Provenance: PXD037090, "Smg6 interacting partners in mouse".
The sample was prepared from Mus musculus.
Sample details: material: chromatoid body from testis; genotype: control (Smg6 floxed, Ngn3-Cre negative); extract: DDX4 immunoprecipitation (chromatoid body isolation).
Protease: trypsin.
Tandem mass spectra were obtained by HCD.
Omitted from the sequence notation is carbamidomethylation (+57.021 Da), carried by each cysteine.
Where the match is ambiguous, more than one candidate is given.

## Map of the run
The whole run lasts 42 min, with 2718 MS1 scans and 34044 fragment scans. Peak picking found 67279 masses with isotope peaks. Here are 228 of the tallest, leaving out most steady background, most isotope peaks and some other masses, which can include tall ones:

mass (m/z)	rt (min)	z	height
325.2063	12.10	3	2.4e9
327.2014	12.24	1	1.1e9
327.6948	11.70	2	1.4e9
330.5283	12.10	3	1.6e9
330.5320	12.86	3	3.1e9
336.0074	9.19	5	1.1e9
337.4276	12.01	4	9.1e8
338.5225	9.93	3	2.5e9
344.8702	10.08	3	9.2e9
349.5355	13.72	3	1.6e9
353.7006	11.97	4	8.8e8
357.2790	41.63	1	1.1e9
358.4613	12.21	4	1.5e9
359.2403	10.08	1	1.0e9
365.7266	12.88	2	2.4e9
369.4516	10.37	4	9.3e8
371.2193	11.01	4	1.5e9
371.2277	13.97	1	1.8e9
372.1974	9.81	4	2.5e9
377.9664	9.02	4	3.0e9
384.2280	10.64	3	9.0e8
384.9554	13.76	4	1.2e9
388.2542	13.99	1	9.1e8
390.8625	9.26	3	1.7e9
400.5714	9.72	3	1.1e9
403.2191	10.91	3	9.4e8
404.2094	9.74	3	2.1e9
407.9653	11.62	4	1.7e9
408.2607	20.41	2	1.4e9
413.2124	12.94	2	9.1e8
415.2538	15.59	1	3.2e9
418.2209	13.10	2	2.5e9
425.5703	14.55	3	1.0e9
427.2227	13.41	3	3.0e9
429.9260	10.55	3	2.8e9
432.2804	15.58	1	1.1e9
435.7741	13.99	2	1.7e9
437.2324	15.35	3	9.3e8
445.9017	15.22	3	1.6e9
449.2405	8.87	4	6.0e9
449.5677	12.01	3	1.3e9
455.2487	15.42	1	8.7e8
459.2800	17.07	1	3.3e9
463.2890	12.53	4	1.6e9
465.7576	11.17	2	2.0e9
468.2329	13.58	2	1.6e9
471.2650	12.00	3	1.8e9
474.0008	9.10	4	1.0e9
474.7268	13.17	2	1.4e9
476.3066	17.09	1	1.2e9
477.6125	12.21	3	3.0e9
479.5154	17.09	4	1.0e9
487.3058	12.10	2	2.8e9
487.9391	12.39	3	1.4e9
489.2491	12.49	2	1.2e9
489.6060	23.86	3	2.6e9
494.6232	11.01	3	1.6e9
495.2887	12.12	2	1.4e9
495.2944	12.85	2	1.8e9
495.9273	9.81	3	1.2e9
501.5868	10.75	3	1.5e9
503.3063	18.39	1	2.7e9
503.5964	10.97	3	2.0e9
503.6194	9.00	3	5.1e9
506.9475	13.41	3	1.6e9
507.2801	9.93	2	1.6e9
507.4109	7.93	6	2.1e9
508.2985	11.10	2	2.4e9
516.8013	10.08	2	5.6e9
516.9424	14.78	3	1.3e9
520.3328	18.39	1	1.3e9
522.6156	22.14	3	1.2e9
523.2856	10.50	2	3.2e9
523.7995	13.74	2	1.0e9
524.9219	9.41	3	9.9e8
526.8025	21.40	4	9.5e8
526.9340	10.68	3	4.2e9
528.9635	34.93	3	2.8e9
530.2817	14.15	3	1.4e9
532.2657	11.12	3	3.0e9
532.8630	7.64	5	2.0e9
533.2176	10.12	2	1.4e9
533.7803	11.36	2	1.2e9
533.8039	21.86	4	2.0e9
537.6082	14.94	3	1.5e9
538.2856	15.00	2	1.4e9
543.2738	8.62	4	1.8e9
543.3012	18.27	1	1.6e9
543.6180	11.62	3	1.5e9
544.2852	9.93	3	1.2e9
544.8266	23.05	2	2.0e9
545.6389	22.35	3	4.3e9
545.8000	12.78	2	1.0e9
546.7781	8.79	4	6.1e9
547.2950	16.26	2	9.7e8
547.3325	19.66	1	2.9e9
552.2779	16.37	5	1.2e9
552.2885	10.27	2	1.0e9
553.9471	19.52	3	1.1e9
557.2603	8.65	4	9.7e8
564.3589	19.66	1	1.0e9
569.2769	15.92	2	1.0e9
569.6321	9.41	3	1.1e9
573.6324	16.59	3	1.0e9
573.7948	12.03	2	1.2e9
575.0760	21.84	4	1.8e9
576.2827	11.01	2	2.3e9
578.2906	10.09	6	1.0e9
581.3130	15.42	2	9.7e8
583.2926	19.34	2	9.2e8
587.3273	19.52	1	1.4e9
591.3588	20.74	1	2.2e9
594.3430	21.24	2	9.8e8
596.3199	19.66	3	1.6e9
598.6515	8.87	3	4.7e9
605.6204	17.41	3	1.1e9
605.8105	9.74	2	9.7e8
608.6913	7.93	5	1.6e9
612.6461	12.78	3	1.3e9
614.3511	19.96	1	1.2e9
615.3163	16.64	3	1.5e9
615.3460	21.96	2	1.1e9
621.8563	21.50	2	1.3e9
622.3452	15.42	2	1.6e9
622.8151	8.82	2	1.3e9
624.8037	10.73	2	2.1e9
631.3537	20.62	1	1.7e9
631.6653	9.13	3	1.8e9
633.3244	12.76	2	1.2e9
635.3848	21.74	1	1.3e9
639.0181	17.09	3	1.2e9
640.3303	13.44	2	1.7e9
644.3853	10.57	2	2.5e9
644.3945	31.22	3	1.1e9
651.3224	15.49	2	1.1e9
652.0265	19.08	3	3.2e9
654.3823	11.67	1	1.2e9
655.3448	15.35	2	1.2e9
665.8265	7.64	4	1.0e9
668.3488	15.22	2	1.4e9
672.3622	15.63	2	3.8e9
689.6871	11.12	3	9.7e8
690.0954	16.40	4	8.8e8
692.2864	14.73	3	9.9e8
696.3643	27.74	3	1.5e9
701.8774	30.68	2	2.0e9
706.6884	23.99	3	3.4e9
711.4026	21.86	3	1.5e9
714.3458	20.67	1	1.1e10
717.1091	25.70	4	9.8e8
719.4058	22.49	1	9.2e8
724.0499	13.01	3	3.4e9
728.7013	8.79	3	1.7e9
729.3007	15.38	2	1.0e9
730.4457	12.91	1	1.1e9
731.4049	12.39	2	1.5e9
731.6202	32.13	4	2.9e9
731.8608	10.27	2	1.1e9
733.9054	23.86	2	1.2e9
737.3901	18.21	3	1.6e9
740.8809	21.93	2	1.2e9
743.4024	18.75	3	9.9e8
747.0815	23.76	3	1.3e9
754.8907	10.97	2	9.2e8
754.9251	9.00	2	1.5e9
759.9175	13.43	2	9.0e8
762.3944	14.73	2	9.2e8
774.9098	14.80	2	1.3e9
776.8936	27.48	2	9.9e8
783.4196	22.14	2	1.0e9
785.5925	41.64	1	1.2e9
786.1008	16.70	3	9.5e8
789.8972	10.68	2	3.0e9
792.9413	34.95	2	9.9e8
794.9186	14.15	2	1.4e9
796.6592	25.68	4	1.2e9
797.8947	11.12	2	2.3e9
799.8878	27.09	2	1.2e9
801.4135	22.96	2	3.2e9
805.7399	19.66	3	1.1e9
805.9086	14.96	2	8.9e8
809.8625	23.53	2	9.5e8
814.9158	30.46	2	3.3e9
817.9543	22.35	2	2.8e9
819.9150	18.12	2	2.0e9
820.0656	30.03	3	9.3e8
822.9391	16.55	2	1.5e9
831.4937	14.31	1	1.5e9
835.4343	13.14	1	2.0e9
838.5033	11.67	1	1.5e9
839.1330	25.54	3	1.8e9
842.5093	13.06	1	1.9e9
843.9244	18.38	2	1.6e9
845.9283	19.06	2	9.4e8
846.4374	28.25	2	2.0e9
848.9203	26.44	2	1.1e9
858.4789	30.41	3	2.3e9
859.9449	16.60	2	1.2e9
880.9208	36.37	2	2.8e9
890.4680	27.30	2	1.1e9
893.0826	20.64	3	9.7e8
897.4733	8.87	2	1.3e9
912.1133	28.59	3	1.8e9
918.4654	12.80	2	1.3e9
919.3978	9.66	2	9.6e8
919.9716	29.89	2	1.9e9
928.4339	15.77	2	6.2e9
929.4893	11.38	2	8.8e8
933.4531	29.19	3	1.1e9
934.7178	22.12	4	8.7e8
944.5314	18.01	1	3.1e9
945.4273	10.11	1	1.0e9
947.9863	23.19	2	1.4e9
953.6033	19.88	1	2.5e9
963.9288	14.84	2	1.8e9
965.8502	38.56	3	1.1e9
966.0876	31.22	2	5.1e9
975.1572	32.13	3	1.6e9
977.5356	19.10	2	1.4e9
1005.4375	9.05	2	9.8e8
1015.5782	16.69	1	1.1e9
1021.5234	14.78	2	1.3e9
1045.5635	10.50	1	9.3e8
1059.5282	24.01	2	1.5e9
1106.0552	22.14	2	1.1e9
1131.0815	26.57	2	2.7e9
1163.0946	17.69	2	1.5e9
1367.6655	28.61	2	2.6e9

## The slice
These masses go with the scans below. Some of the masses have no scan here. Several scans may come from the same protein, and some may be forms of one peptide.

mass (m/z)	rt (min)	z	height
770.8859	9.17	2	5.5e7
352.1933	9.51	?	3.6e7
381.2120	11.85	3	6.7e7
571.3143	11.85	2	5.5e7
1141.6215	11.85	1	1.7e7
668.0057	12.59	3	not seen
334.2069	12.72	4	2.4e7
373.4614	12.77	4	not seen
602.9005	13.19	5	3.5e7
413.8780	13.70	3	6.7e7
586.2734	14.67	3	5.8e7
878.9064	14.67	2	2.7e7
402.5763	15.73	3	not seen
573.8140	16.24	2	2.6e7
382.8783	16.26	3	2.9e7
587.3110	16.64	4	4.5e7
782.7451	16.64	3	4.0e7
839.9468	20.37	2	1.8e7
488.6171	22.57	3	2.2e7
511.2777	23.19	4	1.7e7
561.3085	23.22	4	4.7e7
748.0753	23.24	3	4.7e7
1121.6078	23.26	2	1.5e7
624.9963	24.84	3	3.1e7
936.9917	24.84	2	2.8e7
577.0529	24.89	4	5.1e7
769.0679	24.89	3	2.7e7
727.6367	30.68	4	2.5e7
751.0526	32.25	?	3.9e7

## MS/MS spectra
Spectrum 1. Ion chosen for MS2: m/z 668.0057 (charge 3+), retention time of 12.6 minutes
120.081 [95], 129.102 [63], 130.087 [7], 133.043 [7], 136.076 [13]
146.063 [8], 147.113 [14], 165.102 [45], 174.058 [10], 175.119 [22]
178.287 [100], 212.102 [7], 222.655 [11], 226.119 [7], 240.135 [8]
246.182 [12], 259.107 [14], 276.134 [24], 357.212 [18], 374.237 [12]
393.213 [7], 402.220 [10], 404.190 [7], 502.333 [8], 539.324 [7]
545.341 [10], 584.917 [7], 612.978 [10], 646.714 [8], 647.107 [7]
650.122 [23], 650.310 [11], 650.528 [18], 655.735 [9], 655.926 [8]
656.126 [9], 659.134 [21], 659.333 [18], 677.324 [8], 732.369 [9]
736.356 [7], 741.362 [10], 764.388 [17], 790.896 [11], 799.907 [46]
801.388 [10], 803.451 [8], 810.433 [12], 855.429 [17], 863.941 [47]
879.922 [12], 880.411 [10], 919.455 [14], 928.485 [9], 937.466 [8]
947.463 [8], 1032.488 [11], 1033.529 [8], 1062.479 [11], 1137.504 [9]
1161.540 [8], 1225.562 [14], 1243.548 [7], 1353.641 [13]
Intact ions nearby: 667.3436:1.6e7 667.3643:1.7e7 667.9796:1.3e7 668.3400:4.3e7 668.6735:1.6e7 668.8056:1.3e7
Top hit: FQQAGYRDEIEYKQVK
Confidence in the match: fairly high
Protein: Meiosis-expressed gene 1 protein (Meig1, Q61845)
Interpreted peaks:
120.081	imm(F)
129.102	y1-H2O
863.941	y14^2+
799.907	y13^2+
276.134	b2
357.212	y3-NH3
764.388	y12^2+
855.429	y14-NH3^2+
919.455	b15-H2O^2+
147.113	y1
259.107	b2-NH3
136.076	imm(Y)
246.182	y2
374.237	y3
790.896	y13-H2O^2+
502.333	y4
130.087	y1-NH3
404.190	b3

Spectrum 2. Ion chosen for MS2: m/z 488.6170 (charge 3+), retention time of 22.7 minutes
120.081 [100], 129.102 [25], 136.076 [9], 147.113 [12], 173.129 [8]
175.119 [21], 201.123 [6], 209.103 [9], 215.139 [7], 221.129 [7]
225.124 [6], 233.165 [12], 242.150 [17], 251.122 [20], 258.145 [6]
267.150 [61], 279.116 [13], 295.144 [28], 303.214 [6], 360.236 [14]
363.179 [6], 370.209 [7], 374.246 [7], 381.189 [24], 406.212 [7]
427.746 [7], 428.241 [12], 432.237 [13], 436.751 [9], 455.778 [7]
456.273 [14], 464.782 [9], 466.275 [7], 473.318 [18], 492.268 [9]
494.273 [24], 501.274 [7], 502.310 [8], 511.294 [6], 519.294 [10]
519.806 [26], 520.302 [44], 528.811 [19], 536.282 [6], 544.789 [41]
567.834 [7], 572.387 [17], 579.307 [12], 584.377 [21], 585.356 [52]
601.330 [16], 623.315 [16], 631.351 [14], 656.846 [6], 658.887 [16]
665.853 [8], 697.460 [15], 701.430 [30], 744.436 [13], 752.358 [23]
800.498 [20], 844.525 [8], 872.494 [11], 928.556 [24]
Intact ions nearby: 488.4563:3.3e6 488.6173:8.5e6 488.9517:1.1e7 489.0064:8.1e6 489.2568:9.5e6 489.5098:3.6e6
Top hit: FFIQQVEVLGKR
Confidence in the match: high
Protein: Zona pellucida-binding protein 1 (Zpbp, Q62522)
Interpreted peaks:
120.081	imm(F)
267.150	a2
585.356	y10^2+
520.302	y9-NH3^2+
701.430	y6
295.144	b2
519.806	y9-H2O^2+
928.556	y8
175.119	y1
800.498	y7
528.811	y9^2+
473.318	y4
242.150	int(IQ)
572.387	y5
658.887	y11^2+
360.236	y3
456.273	y8-NH3^2+
464.782	y8^2+
370.209	int(IQQ)
455.778	y8-H2O^2+
303.214	y2
536.282	b4

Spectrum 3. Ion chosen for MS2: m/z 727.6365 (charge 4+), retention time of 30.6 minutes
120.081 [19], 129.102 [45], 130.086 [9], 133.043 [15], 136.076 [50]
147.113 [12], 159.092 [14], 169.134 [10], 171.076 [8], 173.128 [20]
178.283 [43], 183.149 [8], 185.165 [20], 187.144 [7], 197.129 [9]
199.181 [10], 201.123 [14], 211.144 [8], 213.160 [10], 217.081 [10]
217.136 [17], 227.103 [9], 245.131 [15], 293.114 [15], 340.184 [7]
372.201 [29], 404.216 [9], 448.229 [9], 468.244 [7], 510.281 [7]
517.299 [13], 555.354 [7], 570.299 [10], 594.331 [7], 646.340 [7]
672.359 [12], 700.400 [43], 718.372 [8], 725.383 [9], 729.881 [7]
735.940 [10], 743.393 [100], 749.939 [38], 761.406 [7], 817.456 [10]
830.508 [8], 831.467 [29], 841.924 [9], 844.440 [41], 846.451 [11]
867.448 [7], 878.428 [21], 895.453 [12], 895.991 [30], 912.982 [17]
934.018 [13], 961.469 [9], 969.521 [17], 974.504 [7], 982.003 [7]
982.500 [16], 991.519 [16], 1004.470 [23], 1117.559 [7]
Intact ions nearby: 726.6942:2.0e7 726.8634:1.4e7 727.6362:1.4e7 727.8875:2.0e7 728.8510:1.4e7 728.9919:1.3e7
Top hit: VLKDVKFPLMLDVYELCTPELQEK
Confidence in the match: high
Protein: Ubiquitin carboxyl-terminal hydrolase 14 (Usp14, Q9JMA1)
Interpreted peaks:
743.393	y6
136.076	imm(Y)
129.102	y1-H2O
700.400	b12^2+
844.440	y7
749.939	b13^2+
895.991	b15^2+
372.201	y6^2+
831.467	b14^2+
1004.470	y8
185.165	a2
120.081	imm(F)
217.136	int(LM-CO)
245.131	int(LM)
293.114	int(YE)
133.043	imm(C(cam))
517.299	y4
147.113	y1
213.160	b2
570.299	int(PLMLD)
227.103	int(PE)
130.086	y1-NH3
725.383	y6-H2O
404.216	y3
211.144	int(PL)
183.149	int(PL-CO)
830.508	b7
555.354	b5
468.244	int(PELQ)
1117.559	y9
340.184	int(PEL)
646.340	y5

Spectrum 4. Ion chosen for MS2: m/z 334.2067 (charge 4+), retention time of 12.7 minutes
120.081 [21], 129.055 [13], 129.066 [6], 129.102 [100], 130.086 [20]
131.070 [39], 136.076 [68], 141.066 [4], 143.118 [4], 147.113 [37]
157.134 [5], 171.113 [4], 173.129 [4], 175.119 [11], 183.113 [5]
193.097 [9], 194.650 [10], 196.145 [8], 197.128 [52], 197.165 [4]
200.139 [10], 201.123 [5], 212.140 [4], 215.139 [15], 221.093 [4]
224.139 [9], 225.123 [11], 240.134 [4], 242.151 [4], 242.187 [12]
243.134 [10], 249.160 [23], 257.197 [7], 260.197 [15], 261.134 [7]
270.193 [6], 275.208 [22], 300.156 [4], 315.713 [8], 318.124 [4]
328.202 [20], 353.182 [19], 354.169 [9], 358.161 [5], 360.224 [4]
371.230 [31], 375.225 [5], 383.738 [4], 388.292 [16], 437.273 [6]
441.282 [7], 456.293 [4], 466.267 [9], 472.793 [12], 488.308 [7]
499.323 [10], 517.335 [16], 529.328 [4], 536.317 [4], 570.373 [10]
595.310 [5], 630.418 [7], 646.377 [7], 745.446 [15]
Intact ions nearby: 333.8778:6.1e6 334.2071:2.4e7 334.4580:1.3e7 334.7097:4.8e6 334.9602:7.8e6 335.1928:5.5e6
Top hit: IYIAKVEELKK
Confidence in the match: high
Protein: Diazepam-binding inhibitor-like 5 (Dbil5, O09035)
Interpreted peaks:
129.102	y1-H2O
136.076	imm(Y)
147.113	y1
371.230	int(ELK)
249.160	a2
275.208	y2
130.086	y1-NH3
517.335	y4
388.292	y3
745.446	y6
472.793	y8^2+
499.323	y4-H2O
194.650	y3^2+
257.197	y2-H2O
646.377	y5
437.273	y7^2+
358.161	int(VEE)

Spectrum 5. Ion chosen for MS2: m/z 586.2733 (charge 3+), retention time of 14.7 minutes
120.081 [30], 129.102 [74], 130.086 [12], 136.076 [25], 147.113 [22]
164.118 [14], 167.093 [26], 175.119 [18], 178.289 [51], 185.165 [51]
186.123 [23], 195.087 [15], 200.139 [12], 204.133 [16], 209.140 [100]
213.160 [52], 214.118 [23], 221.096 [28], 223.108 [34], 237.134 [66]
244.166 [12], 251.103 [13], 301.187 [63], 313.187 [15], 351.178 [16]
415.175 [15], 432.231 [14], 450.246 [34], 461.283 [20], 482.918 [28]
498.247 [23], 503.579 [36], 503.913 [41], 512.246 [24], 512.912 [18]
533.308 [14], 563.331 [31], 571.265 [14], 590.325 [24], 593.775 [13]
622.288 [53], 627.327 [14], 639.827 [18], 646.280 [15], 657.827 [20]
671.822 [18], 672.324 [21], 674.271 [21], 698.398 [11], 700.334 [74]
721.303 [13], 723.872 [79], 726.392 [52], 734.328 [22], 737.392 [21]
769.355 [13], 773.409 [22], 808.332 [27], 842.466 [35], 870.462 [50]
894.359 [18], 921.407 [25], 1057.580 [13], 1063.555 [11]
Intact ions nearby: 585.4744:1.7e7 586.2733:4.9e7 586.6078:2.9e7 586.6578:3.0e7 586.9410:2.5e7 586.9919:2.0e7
Top hit: HVNVLYHCYGVGHMA
Confidence in the match: high
Protein: Cilia- and flagella-associated protein 300 (Cfap300, Q8CC70)
Interpreted peaks:
209.140	a2
700.334	b12^2+
237.134	b2
622.288	b10^2+
726.392	b6
450.246	b4
563.331	b5
221.096	y2
136.076	imm(Y)
512.246	b8^2+
214.118	int(GVG)
734.328	y7
672.324	b11^2+ isotope
894.359	y8
671.822	b11^2+
351.178	b3
415.175	y4
313.187	int(VNV)
432.231	b7^2+
571.265	y6
593.775	b9^2+
698.398	a6

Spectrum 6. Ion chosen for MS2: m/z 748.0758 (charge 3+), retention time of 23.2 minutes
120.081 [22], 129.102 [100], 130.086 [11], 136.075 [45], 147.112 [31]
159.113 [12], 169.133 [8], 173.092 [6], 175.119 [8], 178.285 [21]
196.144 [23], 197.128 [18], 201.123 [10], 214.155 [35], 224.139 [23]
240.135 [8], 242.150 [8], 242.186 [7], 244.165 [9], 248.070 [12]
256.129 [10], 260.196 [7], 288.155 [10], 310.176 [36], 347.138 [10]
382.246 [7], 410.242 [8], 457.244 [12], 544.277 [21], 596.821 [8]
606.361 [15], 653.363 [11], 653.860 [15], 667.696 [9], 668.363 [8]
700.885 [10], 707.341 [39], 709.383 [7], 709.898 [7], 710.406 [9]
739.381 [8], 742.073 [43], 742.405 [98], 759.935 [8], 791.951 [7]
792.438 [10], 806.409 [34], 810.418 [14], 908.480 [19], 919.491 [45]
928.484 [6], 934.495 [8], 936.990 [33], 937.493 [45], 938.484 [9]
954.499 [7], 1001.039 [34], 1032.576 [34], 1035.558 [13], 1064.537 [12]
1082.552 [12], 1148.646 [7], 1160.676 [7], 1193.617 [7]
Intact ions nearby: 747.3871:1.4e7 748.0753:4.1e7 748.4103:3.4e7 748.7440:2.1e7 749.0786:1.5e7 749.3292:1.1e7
Top hit: QLKGPVSDQEKLLVYSFYK
Confidence in the match: high
Protein: Diazepam-binding inhibitor-like 5 (Dbil5, O09035)
Interpreted peaks:
129.102	y1-H2O
742.405	precursor-NH3^3+
919.491	y7
136.075	imm(Y)
937.493	y16^2+ isotope
742.073	precursor-H2O^3+
707.341	y5
310.176	y2
214.155	a2
1001.039	y17^2+
1032.576	y8
806.409	y6
936.990	y16^2+
147.112	y1
224.139	b2-H2O
120.081	imm(F)
544.277	y4
908.480	y15^2+
197.128	int(PV)
606.361	b6-NH3
653.860	b12-NH3^2+
810.418	y13^2+
1064.537	b10-H2O
457.244	y3
1082.552	b10
653.363	b12-H2O^2+
130.086	y1-NH3
710.406	b13-H2O^2+ isotope
667.696	y17^3+
596.821	b11-H2O^2+
242.150	b2
169.133	int(PV-CO)
759.935	b14-NH3^2+
410.242	b4-NH3
709.383	y11^2+
382.246	int(KGPV)
1193.617	b11-NH3
709.898	b13-H2O^2+
1160.676	y9
242.186	int(LK)
928.484	y16-NH3^2+

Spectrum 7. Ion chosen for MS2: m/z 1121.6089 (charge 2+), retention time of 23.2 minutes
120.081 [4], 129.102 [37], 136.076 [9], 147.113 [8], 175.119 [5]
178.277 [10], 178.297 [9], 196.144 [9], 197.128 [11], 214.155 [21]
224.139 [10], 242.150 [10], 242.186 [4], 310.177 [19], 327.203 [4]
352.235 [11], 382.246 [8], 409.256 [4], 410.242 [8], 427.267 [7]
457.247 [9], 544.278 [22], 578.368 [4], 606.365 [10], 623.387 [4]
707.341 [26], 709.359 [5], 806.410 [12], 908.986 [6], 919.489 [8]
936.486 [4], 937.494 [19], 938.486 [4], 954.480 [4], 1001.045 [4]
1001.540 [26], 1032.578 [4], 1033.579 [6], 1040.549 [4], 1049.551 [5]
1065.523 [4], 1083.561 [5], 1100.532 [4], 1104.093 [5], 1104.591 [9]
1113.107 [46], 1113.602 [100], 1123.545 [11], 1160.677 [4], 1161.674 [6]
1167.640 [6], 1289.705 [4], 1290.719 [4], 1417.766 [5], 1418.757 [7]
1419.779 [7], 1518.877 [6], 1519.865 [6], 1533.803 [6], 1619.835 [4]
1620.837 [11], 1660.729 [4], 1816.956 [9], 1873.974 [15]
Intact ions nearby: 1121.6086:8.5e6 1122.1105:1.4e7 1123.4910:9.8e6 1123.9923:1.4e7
Same neutral mass as scan 6, in a different charge state and at about the same time. The peaks in common include scan 6's y3, y4, y5, y6, y7, y8, y9 and y17^2+.
Top hit: QLKGPVSDQEKLLVYSFYK
Confidence in the match: high
Protein: Diazepam-binding inhibitor-like 5 (Dbil5, O09035)
Interpreted peaks:
1113.602	precursor-NH3^2+ isotope
1113.107	precursor-NH3^2+
129.102	y1-H2O
707.341	y5
544.278	y4
214.155	a2
310.177	y2
806.410	y6
197.128	int(PV)
352.235	b3-H2O
606.365	b6-NH3
242.150	b2
224.139	b2-H2O
136.076	imm(Y)
457.247	y3
147.113	y1
410.242	b4-NH3
382.246	int(KGPV)
919.489	y7
1419.779	b13-NH3
427.267	b4
1161.674	y9 isotope
1417.766	y11
1160.677	y9
1619.835	y13
1290.719	y10 isotope
936.486	b9-NH3
623.387	b6
120.081	imm(F)
1001.045	y17^2+
1289.705	y10
1032.578	y8
242.186	int(LK)
1065.523	b10-NH3
409.256	b4-H2O

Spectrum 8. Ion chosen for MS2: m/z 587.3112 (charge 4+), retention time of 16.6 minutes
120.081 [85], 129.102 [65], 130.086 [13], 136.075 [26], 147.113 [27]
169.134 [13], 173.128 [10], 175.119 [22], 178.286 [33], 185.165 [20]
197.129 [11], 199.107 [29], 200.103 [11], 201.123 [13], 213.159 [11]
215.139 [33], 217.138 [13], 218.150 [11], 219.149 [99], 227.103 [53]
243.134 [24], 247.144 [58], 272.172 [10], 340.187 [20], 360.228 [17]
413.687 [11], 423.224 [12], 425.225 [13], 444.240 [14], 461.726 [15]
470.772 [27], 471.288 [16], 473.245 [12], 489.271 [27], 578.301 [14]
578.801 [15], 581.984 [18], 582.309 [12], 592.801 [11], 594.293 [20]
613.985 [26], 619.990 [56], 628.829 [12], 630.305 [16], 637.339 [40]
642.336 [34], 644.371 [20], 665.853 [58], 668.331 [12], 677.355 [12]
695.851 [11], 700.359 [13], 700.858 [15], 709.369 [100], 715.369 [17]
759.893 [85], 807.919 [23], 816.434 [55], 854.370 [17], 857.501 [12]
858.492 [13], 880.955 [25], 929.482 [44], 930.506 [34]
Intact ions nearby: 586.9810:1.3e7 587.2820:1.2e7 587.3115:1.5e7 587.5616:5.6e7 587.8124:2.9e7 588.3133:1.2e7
Top hit: FVLEPELTSGPNNRPSHGPVAK
Confidence in the match: high
Protein: UDP-glucose:glycoprotein glucosyltransferase 1 (Uggt2, E9Q4X2)
Interpreted peaks:
709.369	y14^2+
219.149	a2
120.081	imm(F)
759.893	y15^2+
129.102	y1-H2O
665.853	y13^2+
247.144	b2
619.990	y18^3+
816.434	y16^2+
227.103	int(EP)
637.339	y12^2+
215.139	int(LT)
199.107	int(EP-CO)
489.271	b4
147.113	y1
880.955	y17^2+
243.134	int(LE)
807.919	y16-NH3^2+
185.165	int(VL-CO)
340.187	int(LEP)
715.369	b6
360.228	b3
471.288	y5
700.858	y14-NH3^2+
444.240	y13^3+
201.123	y2-NH3
169.134	int(PV-CO)
700.359	y14-H2O^2+
130.086	y1-NH3
473.245	y14^3+
628.829	y12-NH3^2+
218.150	y2
197.129	int(PV)
213.159	int(VL)

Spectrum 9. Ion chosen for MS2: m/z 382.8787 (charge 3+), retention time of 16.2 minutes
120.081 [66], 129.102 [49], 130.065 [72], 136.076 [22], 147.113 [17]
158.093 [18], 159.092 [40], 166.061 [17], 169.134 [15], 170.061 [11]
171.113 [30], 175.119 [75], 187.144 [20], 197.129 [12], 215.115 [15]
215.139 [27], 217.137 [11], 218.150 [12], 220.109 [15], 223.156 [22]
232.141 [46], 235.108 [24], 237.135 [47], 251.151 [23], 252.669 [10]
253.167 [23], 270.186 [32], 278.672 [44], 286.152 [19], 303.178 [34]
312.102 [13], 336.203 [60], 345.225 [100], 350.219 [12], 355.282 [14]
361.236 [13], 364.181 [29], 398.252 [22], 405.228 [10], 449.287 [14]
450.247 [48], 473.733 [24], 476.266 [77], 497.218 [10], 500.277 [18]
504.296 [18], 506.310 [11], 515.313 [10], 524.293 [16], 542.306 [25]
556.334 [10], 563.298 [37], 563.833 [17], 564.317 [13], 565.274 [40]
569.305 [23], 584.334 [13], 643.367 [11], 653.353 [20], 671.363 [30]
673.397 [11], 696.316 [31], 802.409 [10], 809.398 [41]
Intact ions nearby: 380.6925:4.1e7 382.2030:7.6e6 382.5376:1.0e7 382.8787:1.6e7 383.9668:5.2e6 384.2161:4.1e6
Top hit: LRQWSMLGR
Confidence in the match: high
Protein: Cilia- and flagella-associated protein 300 (Cfap300, Q8CC70)
Interpreted peaks:
345.225	y3
476.266	y4
175.119	y1
232.141	y2
159.092	imm(W)
563.298	y5
671.363	b5
253.167	b2-NH3
398.252	b3
653.353	b5-H2O
158.093	y1-NH3
215.115	y2-NH3
584.334	b4
643.367	a5
802.409	b6
556.334	a4
Likely interfering peptide: VVHIMDFQR (3+, m/z 382.20): y2 303.178, b3 336.203, b4 449.287, y3 450.247, y4 565.274, y5 696.316, y6 809.398

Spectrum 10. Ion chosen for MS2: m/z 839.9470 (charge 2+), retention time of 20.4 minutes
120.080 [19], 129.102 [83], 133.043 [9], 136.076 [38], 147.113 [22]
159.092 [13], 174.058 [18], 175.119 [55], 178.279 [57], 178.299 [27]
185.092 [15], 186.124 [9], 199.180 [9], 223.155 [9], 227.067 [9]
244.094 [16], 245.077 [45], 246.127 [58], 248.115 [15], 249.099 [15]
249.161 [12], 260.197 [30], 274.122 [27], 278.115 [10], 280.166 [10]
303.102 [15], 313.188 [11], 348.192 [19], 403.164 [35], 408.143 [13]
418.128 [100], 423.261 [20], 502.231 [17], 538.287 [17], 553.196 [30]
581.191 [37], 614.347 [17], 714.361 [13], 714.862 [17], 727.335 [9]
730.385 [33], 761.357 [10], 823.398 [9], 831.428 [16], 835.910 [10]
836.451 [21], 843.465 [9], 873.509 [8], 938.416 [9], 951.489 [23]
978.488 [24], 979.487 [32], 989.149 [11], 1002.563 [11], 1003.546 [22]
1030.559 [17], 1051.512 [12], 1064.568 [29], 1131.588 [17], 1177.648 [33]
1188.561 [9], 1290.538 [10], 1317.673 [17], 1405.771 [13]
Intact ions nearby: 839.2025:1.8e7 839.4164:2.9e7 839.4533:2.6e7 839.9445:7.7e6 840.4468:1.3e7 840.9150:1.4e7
Top hit: CIEVLIDKQYIER
Confidence in the match: high
Protein: Cullin-2 (Cul2, Q9D4H8)
Interpreted peaks:
246.127	a2
175.119	y1
136.076	imm(Y)
403.164	b3
1177.648	y9
1064.568	y8
274.122	b2
951.489	y7
836.451	y6
502.231	b4
831.428	precursor-NH3^2+
1405.771	y11
133.043	a1

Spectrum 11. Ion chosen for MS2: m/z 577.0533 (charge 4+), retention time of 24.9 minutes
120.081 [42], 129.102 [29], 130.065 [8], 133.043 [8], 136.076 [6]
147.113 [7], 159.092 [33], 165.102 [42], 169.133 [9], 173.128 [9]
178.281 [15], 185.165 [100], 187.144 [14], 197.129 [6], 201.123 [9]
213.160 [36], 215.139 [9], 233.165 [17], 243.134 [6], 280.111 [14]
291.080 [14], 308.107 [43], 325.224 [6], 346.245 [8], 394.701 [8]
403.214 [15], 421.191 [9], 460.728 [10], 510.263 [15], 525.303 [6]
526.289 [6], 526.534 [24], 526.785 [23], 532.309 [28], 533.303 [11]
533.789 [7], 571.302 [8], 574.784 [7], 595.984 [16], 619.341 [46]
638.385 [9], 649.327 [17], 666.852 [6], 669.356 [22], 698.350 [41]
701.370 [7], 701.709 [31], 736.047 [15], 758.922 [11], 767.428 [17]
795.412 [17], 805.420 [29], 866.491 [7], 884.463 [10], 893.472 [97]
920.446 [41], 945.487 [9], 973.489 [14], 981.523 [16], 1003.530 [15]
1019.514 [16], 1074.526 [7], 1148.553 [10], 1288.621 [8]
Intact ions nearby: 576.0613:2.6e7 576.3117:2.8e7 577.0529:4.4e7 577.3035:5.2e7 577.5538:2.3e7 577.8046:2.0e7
Top hit: VLFCPVKEALEVDWSGEKAK
Confidence in the match: high
Protein: SUMO-activating enzyme subunit 1 (Sae1, Q9R1T2)
Interpreted peaks:
185.165	a2
893.472	y16^2+
619.341	y6
308.107	int(FC)
120.081	imm(F)
920.446	y8
698.350	y18^3+
213.160	b2
159.092	imm(W)
805.420	y7
129.102	y1-H2O
532.309	y5
649.327	y17^3+
795.412	y14^2+
1019.514	y9
595.984	y16^3+
736.047	y19^3+
403.214	y7^2+
510.263	y9^2+
973.489	y17^2+
280.111	int(FC-CO)
1148.553	y10
884.463	y16-H2O^2+
460.728	y8^2+
169.133	int(PV-CO)
421.191	int(LFC)
201.123	y2-NH3
215.139	int(LE-CO)
638.385	int(PVKEAL)
346.245	y3
394.701	y7-NH3^2+
133.043	imm(C(cam))
147.113	y1
574.784	y10^2+
525.303	int(PVKEA)
243.134	int(LE)
197.129	int(PV)
325.224	int(PVK)

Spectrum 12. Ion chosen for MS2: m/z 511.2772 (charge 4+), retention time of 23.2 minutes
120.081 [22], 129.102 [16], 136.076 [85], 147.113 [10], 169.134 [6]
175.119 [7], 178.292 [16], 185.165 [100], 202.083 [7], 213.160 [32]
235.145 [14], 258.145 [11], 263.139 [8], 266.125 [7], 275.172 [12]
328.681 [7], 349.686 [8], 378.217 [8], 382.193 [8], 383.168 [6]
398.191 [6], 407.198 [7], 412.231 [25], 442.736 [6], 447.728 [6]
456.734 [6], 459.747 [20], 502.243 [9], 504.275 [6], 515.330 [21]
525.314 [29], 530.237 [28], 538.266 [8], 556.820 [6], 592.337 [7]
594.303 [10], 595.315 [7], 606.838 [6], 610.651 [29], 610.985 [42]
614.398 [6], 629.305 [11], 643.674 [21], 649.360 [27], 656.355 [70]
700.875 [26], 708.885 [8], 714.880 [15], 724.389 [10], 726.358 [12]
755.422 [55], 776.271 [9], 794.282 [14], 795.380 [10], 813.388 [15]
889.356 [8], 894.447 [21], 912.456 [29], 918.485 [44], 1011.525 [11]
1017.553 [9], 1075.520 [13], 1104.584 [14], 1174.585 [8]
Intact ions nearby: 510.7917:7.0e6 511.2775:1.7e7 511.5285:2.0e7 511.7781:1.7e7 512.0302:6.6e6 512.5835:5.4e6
Top hit: IVGSTHFPVSVYVMLHQK
Confidence in the match: high
Protein: Zona pellucida-binding protein 1 (Zpbp, Q62522)
Interpreted peaks:
185.165	a2
136.076	imm(Y)
656.355	y5
755.422	y6
918.485	y7
610.985	y16^3+ isotope
213.160	b2
610.651	y16^3+
525.314	y4
412.231	y3
120.081	imm(F)
643.674	y17^3+
459.747	y7^2+
129.102	y1-H2O
235.145	int(VY-CO)
1104.584	y9
275.172	y2
258.145	y2-NH3
724.389	y12^2+
147.113	y1
1017.553	y8
378.217	y6^2+
263.139	int(VY)
382.193	int(MLH)
328.681	y5^2+
595.315	b6
266.125	int(HQ)
383.168	int(GSTH)
504.275	b10-H2O^2+

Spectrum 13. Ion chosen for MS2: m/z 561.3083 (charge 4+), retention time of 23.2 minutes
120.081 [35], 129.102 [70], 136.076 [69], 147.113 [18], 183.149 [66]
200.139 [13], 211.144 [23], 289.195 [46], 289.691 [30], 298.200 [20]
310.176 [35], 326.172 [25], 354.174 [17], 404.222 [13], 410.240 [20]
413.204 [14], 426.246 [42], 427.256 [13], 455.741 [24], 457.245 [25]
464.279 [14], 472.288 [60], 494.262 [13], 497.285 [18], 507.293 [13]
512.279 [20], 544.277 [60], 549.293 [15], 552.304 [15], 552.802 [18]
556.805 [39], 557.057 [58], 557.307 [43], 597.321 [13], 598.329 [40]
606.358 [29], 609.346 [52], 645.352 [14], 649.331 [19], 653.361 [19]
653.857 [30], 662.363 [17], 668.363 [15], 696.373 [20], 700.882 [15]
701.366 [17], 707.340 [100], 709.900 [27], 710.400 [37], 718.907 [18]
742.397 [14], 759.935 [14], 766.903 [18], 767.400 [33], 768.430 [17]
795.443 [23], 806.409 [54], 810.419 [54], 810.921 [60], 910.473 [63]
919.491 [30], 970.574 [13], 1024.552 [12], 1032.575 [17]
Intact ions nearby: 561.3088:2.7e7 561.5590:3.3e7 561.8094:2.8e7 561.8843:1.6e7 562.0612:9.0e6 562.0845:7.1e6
The same neutral mass as scan 7, in a different charge state and at about the same time. Recurring here: that scan's y1, y2, y3, y4, y5, y6, y7 and y8.
Top hit: QLKGPVSDQEKLLVYSFYK
Confidence in the match: high
Protein: Diazepam-binding inhibitor-like 5 (Dbil5, O09035)
Interpreted peaks:
707.340	y5
129.102	y1-H2O
136.076	imm(Y)
544.277	y4
810.921	y13^2+ isotope
557.057	precursor-NH3^4+
806.409	y6
810.419	y13^2+
557.307	precursor-NH3^4+ isotope
556.805	precursor-H2O^4+
710.400	b13-NH3^2+
310.176	y2
120.081	imm(F)
767.400	y12^2+ isotope
919.491	y7
653.857	b12-NH3^2+
606.358	b6-NH3
709.900	b13-H2O^2+
457.245	y3
410.240	b4-NH3
653.361	b12-H2O^2+
766.903	y12^2+
718.907	b13^2+
147.113	y1
354.174	y5^2+
662.363	b12^2+
1032.575	y8
700.882	y11-NH3^2+
759.935	b14-NH3^2+
645.352	y10^2+
404.222	b11^3+
507.293	b5-NH3

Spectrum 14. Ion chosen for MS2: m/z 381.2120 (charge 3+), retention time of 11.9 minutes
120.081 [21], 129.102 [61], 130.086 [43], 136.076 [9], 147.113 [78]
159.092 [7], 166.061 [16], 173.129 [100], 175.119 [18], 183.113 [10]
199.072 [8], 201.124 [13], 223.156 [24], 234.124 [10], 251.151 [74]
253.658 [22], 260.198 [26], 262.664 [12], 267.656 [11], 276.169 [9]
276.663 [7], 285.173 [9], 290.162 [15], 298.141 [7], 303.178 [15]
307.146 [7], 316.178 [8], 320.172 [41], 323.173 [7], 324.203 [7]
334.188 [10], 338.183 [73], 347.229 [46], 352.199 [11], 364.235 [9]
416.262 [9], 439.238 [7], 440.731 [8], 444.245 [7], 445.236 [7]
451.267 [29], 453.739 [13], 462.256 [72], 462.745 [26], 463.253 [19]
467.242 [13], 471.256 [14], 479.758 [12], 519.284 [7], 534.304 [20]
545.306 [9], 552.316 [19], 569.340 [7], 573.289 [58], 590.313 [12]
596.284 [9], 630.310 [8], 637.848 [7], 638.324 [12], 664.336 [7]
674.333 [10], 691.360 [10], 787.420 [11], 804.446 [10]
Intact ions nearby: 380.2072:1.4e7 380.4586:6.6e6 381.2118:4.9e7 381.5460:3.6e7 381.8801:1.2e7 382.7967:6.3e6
Top hit: SIHLTQDSLK
Confidence in the match: high
Protein: Zona pellucida-binding protein 1 (Zpbp, Q62522)
Interpreted peaks:
173.129	a2
147.113	y1
251.151	int(IH)
338.183	b3
462.256	y4
129.102	y1-H2O
573.289	y5-NH3
347.229	y3
130.086	y1-NH3
320.172	b3-H2O
451.267	b4
260.198	y2
462.745	y8-NH3^2+
223.156	int(IH-CO)
534.304	b5-H2O
552.316	b5
471.256	y8^2+
201.124	b2
590.313	y5
787.420	y7-NH3
352.199	y9^3+
267.656	b5-H2O^2+
691.360	y6
804.446	y7
183.113	b2-H2O
674.333	y6-NH3
364.235	int(IHL)
519.284	y9-NH3^2+
276.663	b5^2+
444.245	y4-H2O

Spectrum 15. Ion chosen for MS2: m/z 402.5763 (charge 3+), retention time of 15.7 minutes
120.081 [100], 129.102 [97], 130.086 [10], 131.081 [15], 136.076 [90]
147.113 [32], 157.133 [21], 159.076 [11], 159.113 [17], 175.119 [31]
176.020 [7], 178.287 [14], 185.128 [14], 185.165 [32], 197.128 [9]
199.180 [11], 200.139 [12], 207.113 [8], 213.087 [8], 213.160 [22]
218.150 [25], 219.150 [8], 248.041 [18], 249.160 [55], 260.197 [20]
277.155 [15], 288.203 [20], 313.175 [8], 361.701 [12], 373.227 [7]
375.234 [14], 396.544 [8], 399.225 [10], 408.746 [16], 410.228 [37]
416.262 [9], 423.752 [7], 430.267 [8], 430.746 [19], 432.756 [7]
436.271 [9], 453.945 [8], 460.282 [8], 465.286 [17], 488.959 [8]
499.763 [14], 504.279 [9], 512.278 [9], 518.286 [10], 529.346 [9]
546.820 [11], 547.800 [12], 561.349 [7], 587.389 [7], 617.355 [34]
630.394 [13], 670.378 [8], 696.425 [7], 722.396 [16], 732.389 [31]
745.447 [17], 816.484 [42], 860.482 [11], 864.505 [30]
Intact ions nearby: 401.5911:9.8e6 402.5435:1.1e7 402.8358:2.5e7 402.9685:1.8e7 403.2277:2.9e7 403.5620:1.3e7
Relative to scan 4, this peptide measures about 128.09 Da lighter. The peaks in common include scan 4's y1. Moved by the same mass, divided by the ion's charge: that scan's y3 to 260.197 (y2 here), y5 to 518.286 (y4 here), y6 to 617.355 (y5 here), y7^2+ to 373.227 (y6^2+ here), y8^2+ to 408.746 (y7^2+ here).
Top hit: IYIAKVEELK
Confidence in the match: high
Protein: Diazepam-binding inhibitor-like 5 (Dbil5, O09035)
Interpreted peaks:
129.102	y1-H2O
136.076	imm(Y)
249.160	a2
816.484	y7
617.355	y5
147.113	y1
260.197	y2
465.286	y8^2+
745.447	y6
408.746	y7^2+
277.155	b2
546.820	y9^2+
130.086	y1-NH3
518.286	y4
373.227	y6^2+

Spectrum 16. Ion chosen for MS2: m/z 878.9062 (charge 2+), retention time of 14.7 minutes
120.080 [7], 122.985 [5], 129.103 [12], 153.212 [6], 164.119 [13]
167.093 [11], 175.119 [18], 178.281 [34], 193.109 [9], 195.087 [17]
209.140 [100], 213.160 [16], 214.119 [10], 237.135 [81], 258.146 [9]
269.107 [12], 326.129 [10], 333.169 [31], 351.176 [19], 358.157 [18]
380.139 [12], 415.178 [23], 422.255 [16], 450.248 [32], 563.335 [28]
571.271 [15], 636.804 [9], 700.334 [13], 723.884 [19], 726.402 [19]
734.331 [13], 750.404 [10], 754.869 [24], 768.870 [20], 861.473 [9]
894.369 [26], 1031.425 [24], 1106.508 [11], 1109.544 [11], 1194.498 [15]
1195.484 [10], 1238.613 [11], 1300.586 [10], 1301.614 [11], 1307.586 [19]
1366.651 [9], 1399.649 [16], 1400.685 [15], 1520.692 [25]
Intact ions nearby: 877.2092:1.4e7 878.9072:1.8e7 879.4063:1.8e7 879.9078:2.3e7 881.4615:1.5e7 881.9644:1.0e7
Same neutral mass as scan 5, in a different charge state and at about the same time. Shared peaks include scan 5's b4, b5, b6, b12^2+, y4, y6, y7 and y8.
Top hit: HVNVLYHCYGVGHMA
Confidence in the match: high
Protein: Cilia- and flagella-associated protein 300 (Cfap300, Q8CC70)
Interpreted peaks:
209.140	a2
237.135	b2
450.248	b4
333.169	b3-H2O
563.335	b5
894.369	y8
1520.692	y13
1031.425	y9
415.178	y4
768.870	b13^2+
351.176	b3
726.402	b6
1307.586	y11
358.157	y3
195.087	int(GH)
422.255	a4
1399.649	b12
213.160	int(VL)
571.271	y6
1194.498	y10
734.331	y7
700.334	b12^2+
269.107	int(HM)
167.093	int(GH-CO)
214.119	int(VN)
326.129	int(GHM)

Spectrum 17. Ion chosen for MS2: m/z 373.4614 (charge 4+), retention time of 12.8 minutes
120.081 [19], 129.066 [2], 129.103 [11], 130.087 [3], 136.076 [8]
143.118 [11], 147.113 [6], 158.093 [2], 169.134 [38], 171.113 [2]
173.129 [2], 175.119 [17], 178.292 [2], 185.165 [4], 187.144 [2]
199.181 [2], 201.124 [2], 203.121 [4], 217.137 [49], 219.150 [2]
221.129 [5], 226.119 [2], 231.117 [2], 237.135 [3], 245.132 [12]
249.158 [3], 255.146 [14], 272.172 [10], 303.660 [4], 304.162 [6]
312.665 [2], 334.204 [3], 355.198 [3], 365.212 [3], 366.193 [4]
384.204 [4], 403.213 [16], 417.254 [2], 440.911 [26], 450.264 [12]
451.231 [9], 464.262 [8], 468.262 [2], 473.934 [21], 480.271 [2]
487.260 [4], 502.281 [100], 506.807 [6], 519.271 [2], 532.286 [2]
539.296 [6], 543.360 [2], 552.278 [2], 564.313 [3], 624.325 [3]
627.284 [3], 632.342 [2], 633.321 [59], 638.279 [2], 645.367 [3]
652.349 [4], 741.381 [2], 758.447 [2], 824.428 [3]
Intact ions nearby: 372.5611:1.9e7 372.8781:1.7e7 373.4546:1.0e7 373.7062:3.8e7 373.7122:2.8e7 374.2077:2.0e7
Top hit: AVSRPRPYLFER
Confidence in the match: high
Protein: UDP-glucose:glycoprotein glucosyltransferase 1 (Uggt2, E9Q4X2)
Interpreted peaks:
440.911	y10^3+
473.934	y11^3+
120.081	imm(F)
175.119	y1
143.118	a2
451.231	y3
136.076	imm(Y)
464.262	b8^2+
539.296	y8^2+
304.162	y2
652.349	y10-NH3^2+
564.313	y4
334.204	b6^2+
824.428	y6
226.119	y3^2+
158.093	y1-NH3
171.113	b2

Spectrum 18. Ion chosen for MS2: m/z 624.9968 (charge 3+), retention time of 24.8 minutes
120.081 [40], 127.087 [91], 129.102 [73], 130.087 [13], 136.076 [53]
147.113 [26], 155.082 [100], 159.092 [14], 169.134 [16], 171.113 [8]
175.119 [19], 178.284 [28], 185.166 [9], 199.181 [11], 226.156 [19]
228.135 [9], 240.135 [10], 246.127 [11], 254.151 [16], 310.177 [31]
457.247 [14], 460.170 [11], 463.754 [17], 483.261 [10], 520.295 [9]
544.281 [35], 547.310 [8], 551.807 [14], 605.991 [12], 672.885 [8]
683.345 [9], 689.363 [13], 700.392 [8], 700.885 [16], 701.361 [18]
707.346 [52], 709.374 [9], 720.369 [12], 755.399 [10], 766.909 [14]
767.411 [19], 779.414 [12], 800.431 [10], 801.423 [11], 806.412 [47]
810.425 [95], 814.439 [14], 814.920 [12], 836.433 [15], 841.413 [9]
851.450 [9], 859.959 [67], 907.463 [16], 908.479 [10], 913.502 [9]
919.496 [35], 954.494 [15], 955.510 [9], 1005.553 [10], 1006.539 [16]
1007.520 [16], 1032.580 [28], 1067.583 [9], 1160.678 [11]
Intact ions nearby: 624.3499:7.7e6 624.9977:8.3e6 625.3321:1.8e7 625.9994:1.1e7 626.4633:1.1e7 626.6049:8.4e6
Against scan 7, the neutral mass is about 369.23 Da lighter. The peaks in common include that scan's y2, y3, y4, y5, y6, y7, y8 and y9. Shifted by that mass: scan 7's b6 to 254.151 (b3 here).
Top hit: GPVSDQEKLLVYSFYK
Confidence in the match: high
Protein: Diazepam-binding inhibitor-like 5 (Dbil5, O09035)
Interpreted peaks:
155.082	b2
810.425	y13^2+
127.087	a2
129.102	y1-H2O
859.959	y14^2+
136.076	imm(Y)
707.346	y5
806.412	y6
120.081	imm(F)
919.496	y7
544.281	y4
310.177	y2
1032.580	y8
147.113	y1
226.156	a3
767.411	y12^2+ isotope
254.151	b3
700.885	y11-NH3^2+
954.494	b9
766.909	y12^2+
457.247	y3
130.087	y1-NH3
605.991	y15^3+
801.423	y13-H2O^2+
460.170	int(SDQE)
1160.678	y9
908.479	y15^2+
841.413	b8
851.450	y14-NH3^2+
1067.583	b10
700.392	y11-H2O^2+

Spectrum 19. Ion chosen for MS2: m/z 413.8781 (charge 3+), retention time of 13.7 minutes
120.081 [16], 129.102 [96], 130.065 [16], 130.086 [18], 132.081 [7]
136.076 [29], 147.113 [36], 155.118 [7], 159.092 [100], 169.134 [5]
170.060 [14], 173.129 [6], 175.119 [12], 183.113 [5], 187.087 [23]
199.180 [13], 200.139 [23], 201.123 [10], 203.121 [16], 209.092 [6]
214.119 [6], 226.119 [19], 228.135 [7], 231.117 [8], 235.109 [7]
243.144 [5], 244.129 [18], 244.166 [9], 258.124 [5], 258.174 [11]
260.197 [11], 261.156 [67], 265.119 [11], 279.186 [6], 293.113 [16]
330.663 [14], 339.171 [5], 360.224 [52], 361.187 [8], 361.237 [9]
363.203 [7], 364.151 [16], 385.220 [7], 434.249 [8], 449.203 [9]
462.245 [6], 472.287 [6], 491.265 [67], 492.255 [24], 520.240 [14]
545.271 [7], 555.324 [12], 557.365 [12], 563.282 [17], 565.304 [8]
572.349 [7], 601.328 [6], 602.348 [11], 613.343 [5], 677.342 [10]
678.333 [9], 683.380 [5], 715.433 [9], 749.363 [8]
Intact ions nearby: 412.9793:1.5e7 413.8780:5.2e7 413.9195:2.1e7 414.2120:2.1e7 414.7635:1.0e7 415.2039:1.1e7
Top hit: AKYEAWMVNK
Confidence in the match: high
Protein: Diazepam-binding inhibitor-like 5 (Dbil5, O09035)
Interpreted peaks:
159.092	imm(W)
129.102	y1-H2O
491.265	y4
261.156	y2
360.224	y3
147.113	y1
136.076	imm(Y)
200.139	b2
244.129	y2-NH3
130.086	y1-NH3
563.282	b5
203.121	int(MV-CO)
364.151	int(YEA)
293.113	int(YE)
330.663	y5-NH3^2+
265.119	int(YE-CO)
677.342	y5
231.117	int(MV)
749.363	b6
545.271	b5-H2O
363.203	b3
214.119	int(VN)
258.124	int(AW)
183.113	b2-NH3
243.144	y2-H2O

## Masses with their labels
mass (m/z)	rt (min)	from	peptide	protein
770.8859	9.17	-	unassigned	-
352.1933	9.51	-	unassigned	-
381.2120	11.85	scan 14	SIHLTQDSLK	Zpbp
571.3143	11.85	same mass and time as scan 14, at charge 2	SIHLTQDSLK	Zpbp
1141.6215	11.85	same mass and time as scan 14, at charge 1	SIHLTQDSLK	Zpbp
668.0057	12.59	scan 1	FQQAGYRDEIEYKQVK	Meig1
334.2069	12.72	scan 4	IYIAKVEELKK	Dbil5
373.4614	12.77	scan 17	AVSRPRPYLFER	Uggt2
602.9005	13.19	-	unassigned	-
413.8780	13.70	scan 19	AKYEAWMVNK	Dbil5
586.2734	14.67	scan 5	HVNVLYHCYGVGHMA	Cfap300
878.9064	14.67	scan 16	HVNVLYHCYGVGHMA	Cfap300
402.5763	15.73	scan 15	IYIAKVEELK	Dbil5
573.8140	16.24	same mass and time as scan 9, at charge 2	LRQWSMLGR	Cfap300
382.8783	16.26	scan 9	LRQWSMLGR	Cfap300
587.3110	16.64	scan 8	FVLEPELTSGPNNRPSHGPVAK	Uggt2
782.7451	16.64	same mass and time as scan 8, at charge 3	FVLEPELTSGPNNRPSHGPVAK	Uggt2
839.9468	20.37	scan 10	CIEVLIDKQYIER	Cul2
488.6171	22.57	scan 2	FFIQQVEVLGKR	Zpbp
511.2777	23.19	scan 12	IVGSTHFPVSVYVMLHQK	Zpbp
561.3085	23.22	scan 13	QLKGPVSDQEKLLVYSFYK	Dbil5
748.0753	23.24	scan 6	QLKGPVSDQEKLLVYSFYK	Dbil5
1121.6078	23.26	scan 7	QLKGPVSDQEKLLVYSFYK	Dbil5
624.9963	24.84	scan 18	GPVSDQEKLLVYSFYK	Dbil5
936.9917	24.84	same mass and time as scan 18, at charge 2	GPVSDQEKLLVYSFYK	Dbil5
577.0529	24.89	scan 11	VLFCPVKEALEVDWSGEKAK	Sae1
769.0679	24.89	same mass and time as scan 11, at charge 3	VLFCPVKEALEVDWSGEKAK	Sae1
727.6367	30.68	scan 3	VLKDVKFPLMLDVYELCTPELQEK	Usp14
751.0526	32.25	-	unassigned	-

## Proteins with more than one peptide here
- Scans 2, 12 and 14: 3 peptides of Zona pellucida-binding protein 1 (Zpbp, Q62522). These scans cover residues 52-79 and 268-279 of its 350 residues.
- Scans 4, 6, 7, 13, 15, 18 and 19: 5 peptides of Diazepam-binding inhibitor-like 5 (Dbil5, O09035). These scans cover residues 15-33, 54-63 and 73-83 of its 87 residues.
- Scans 5, 9 and 16: 2 peptides of Cilia- and flagella-associated protein 300 (Cfap300, Q8CC70). These scans cover residues 34-42 and 253-267 of its 267 residues.
- Scans 8 and 17: 2 peptides of UDP-glucose:glycoprotein glucosyltransferase 1 (Uggt2, E9Q4X2). These scans cover residues 150-161 and 1006-1027 of its 1504 residues.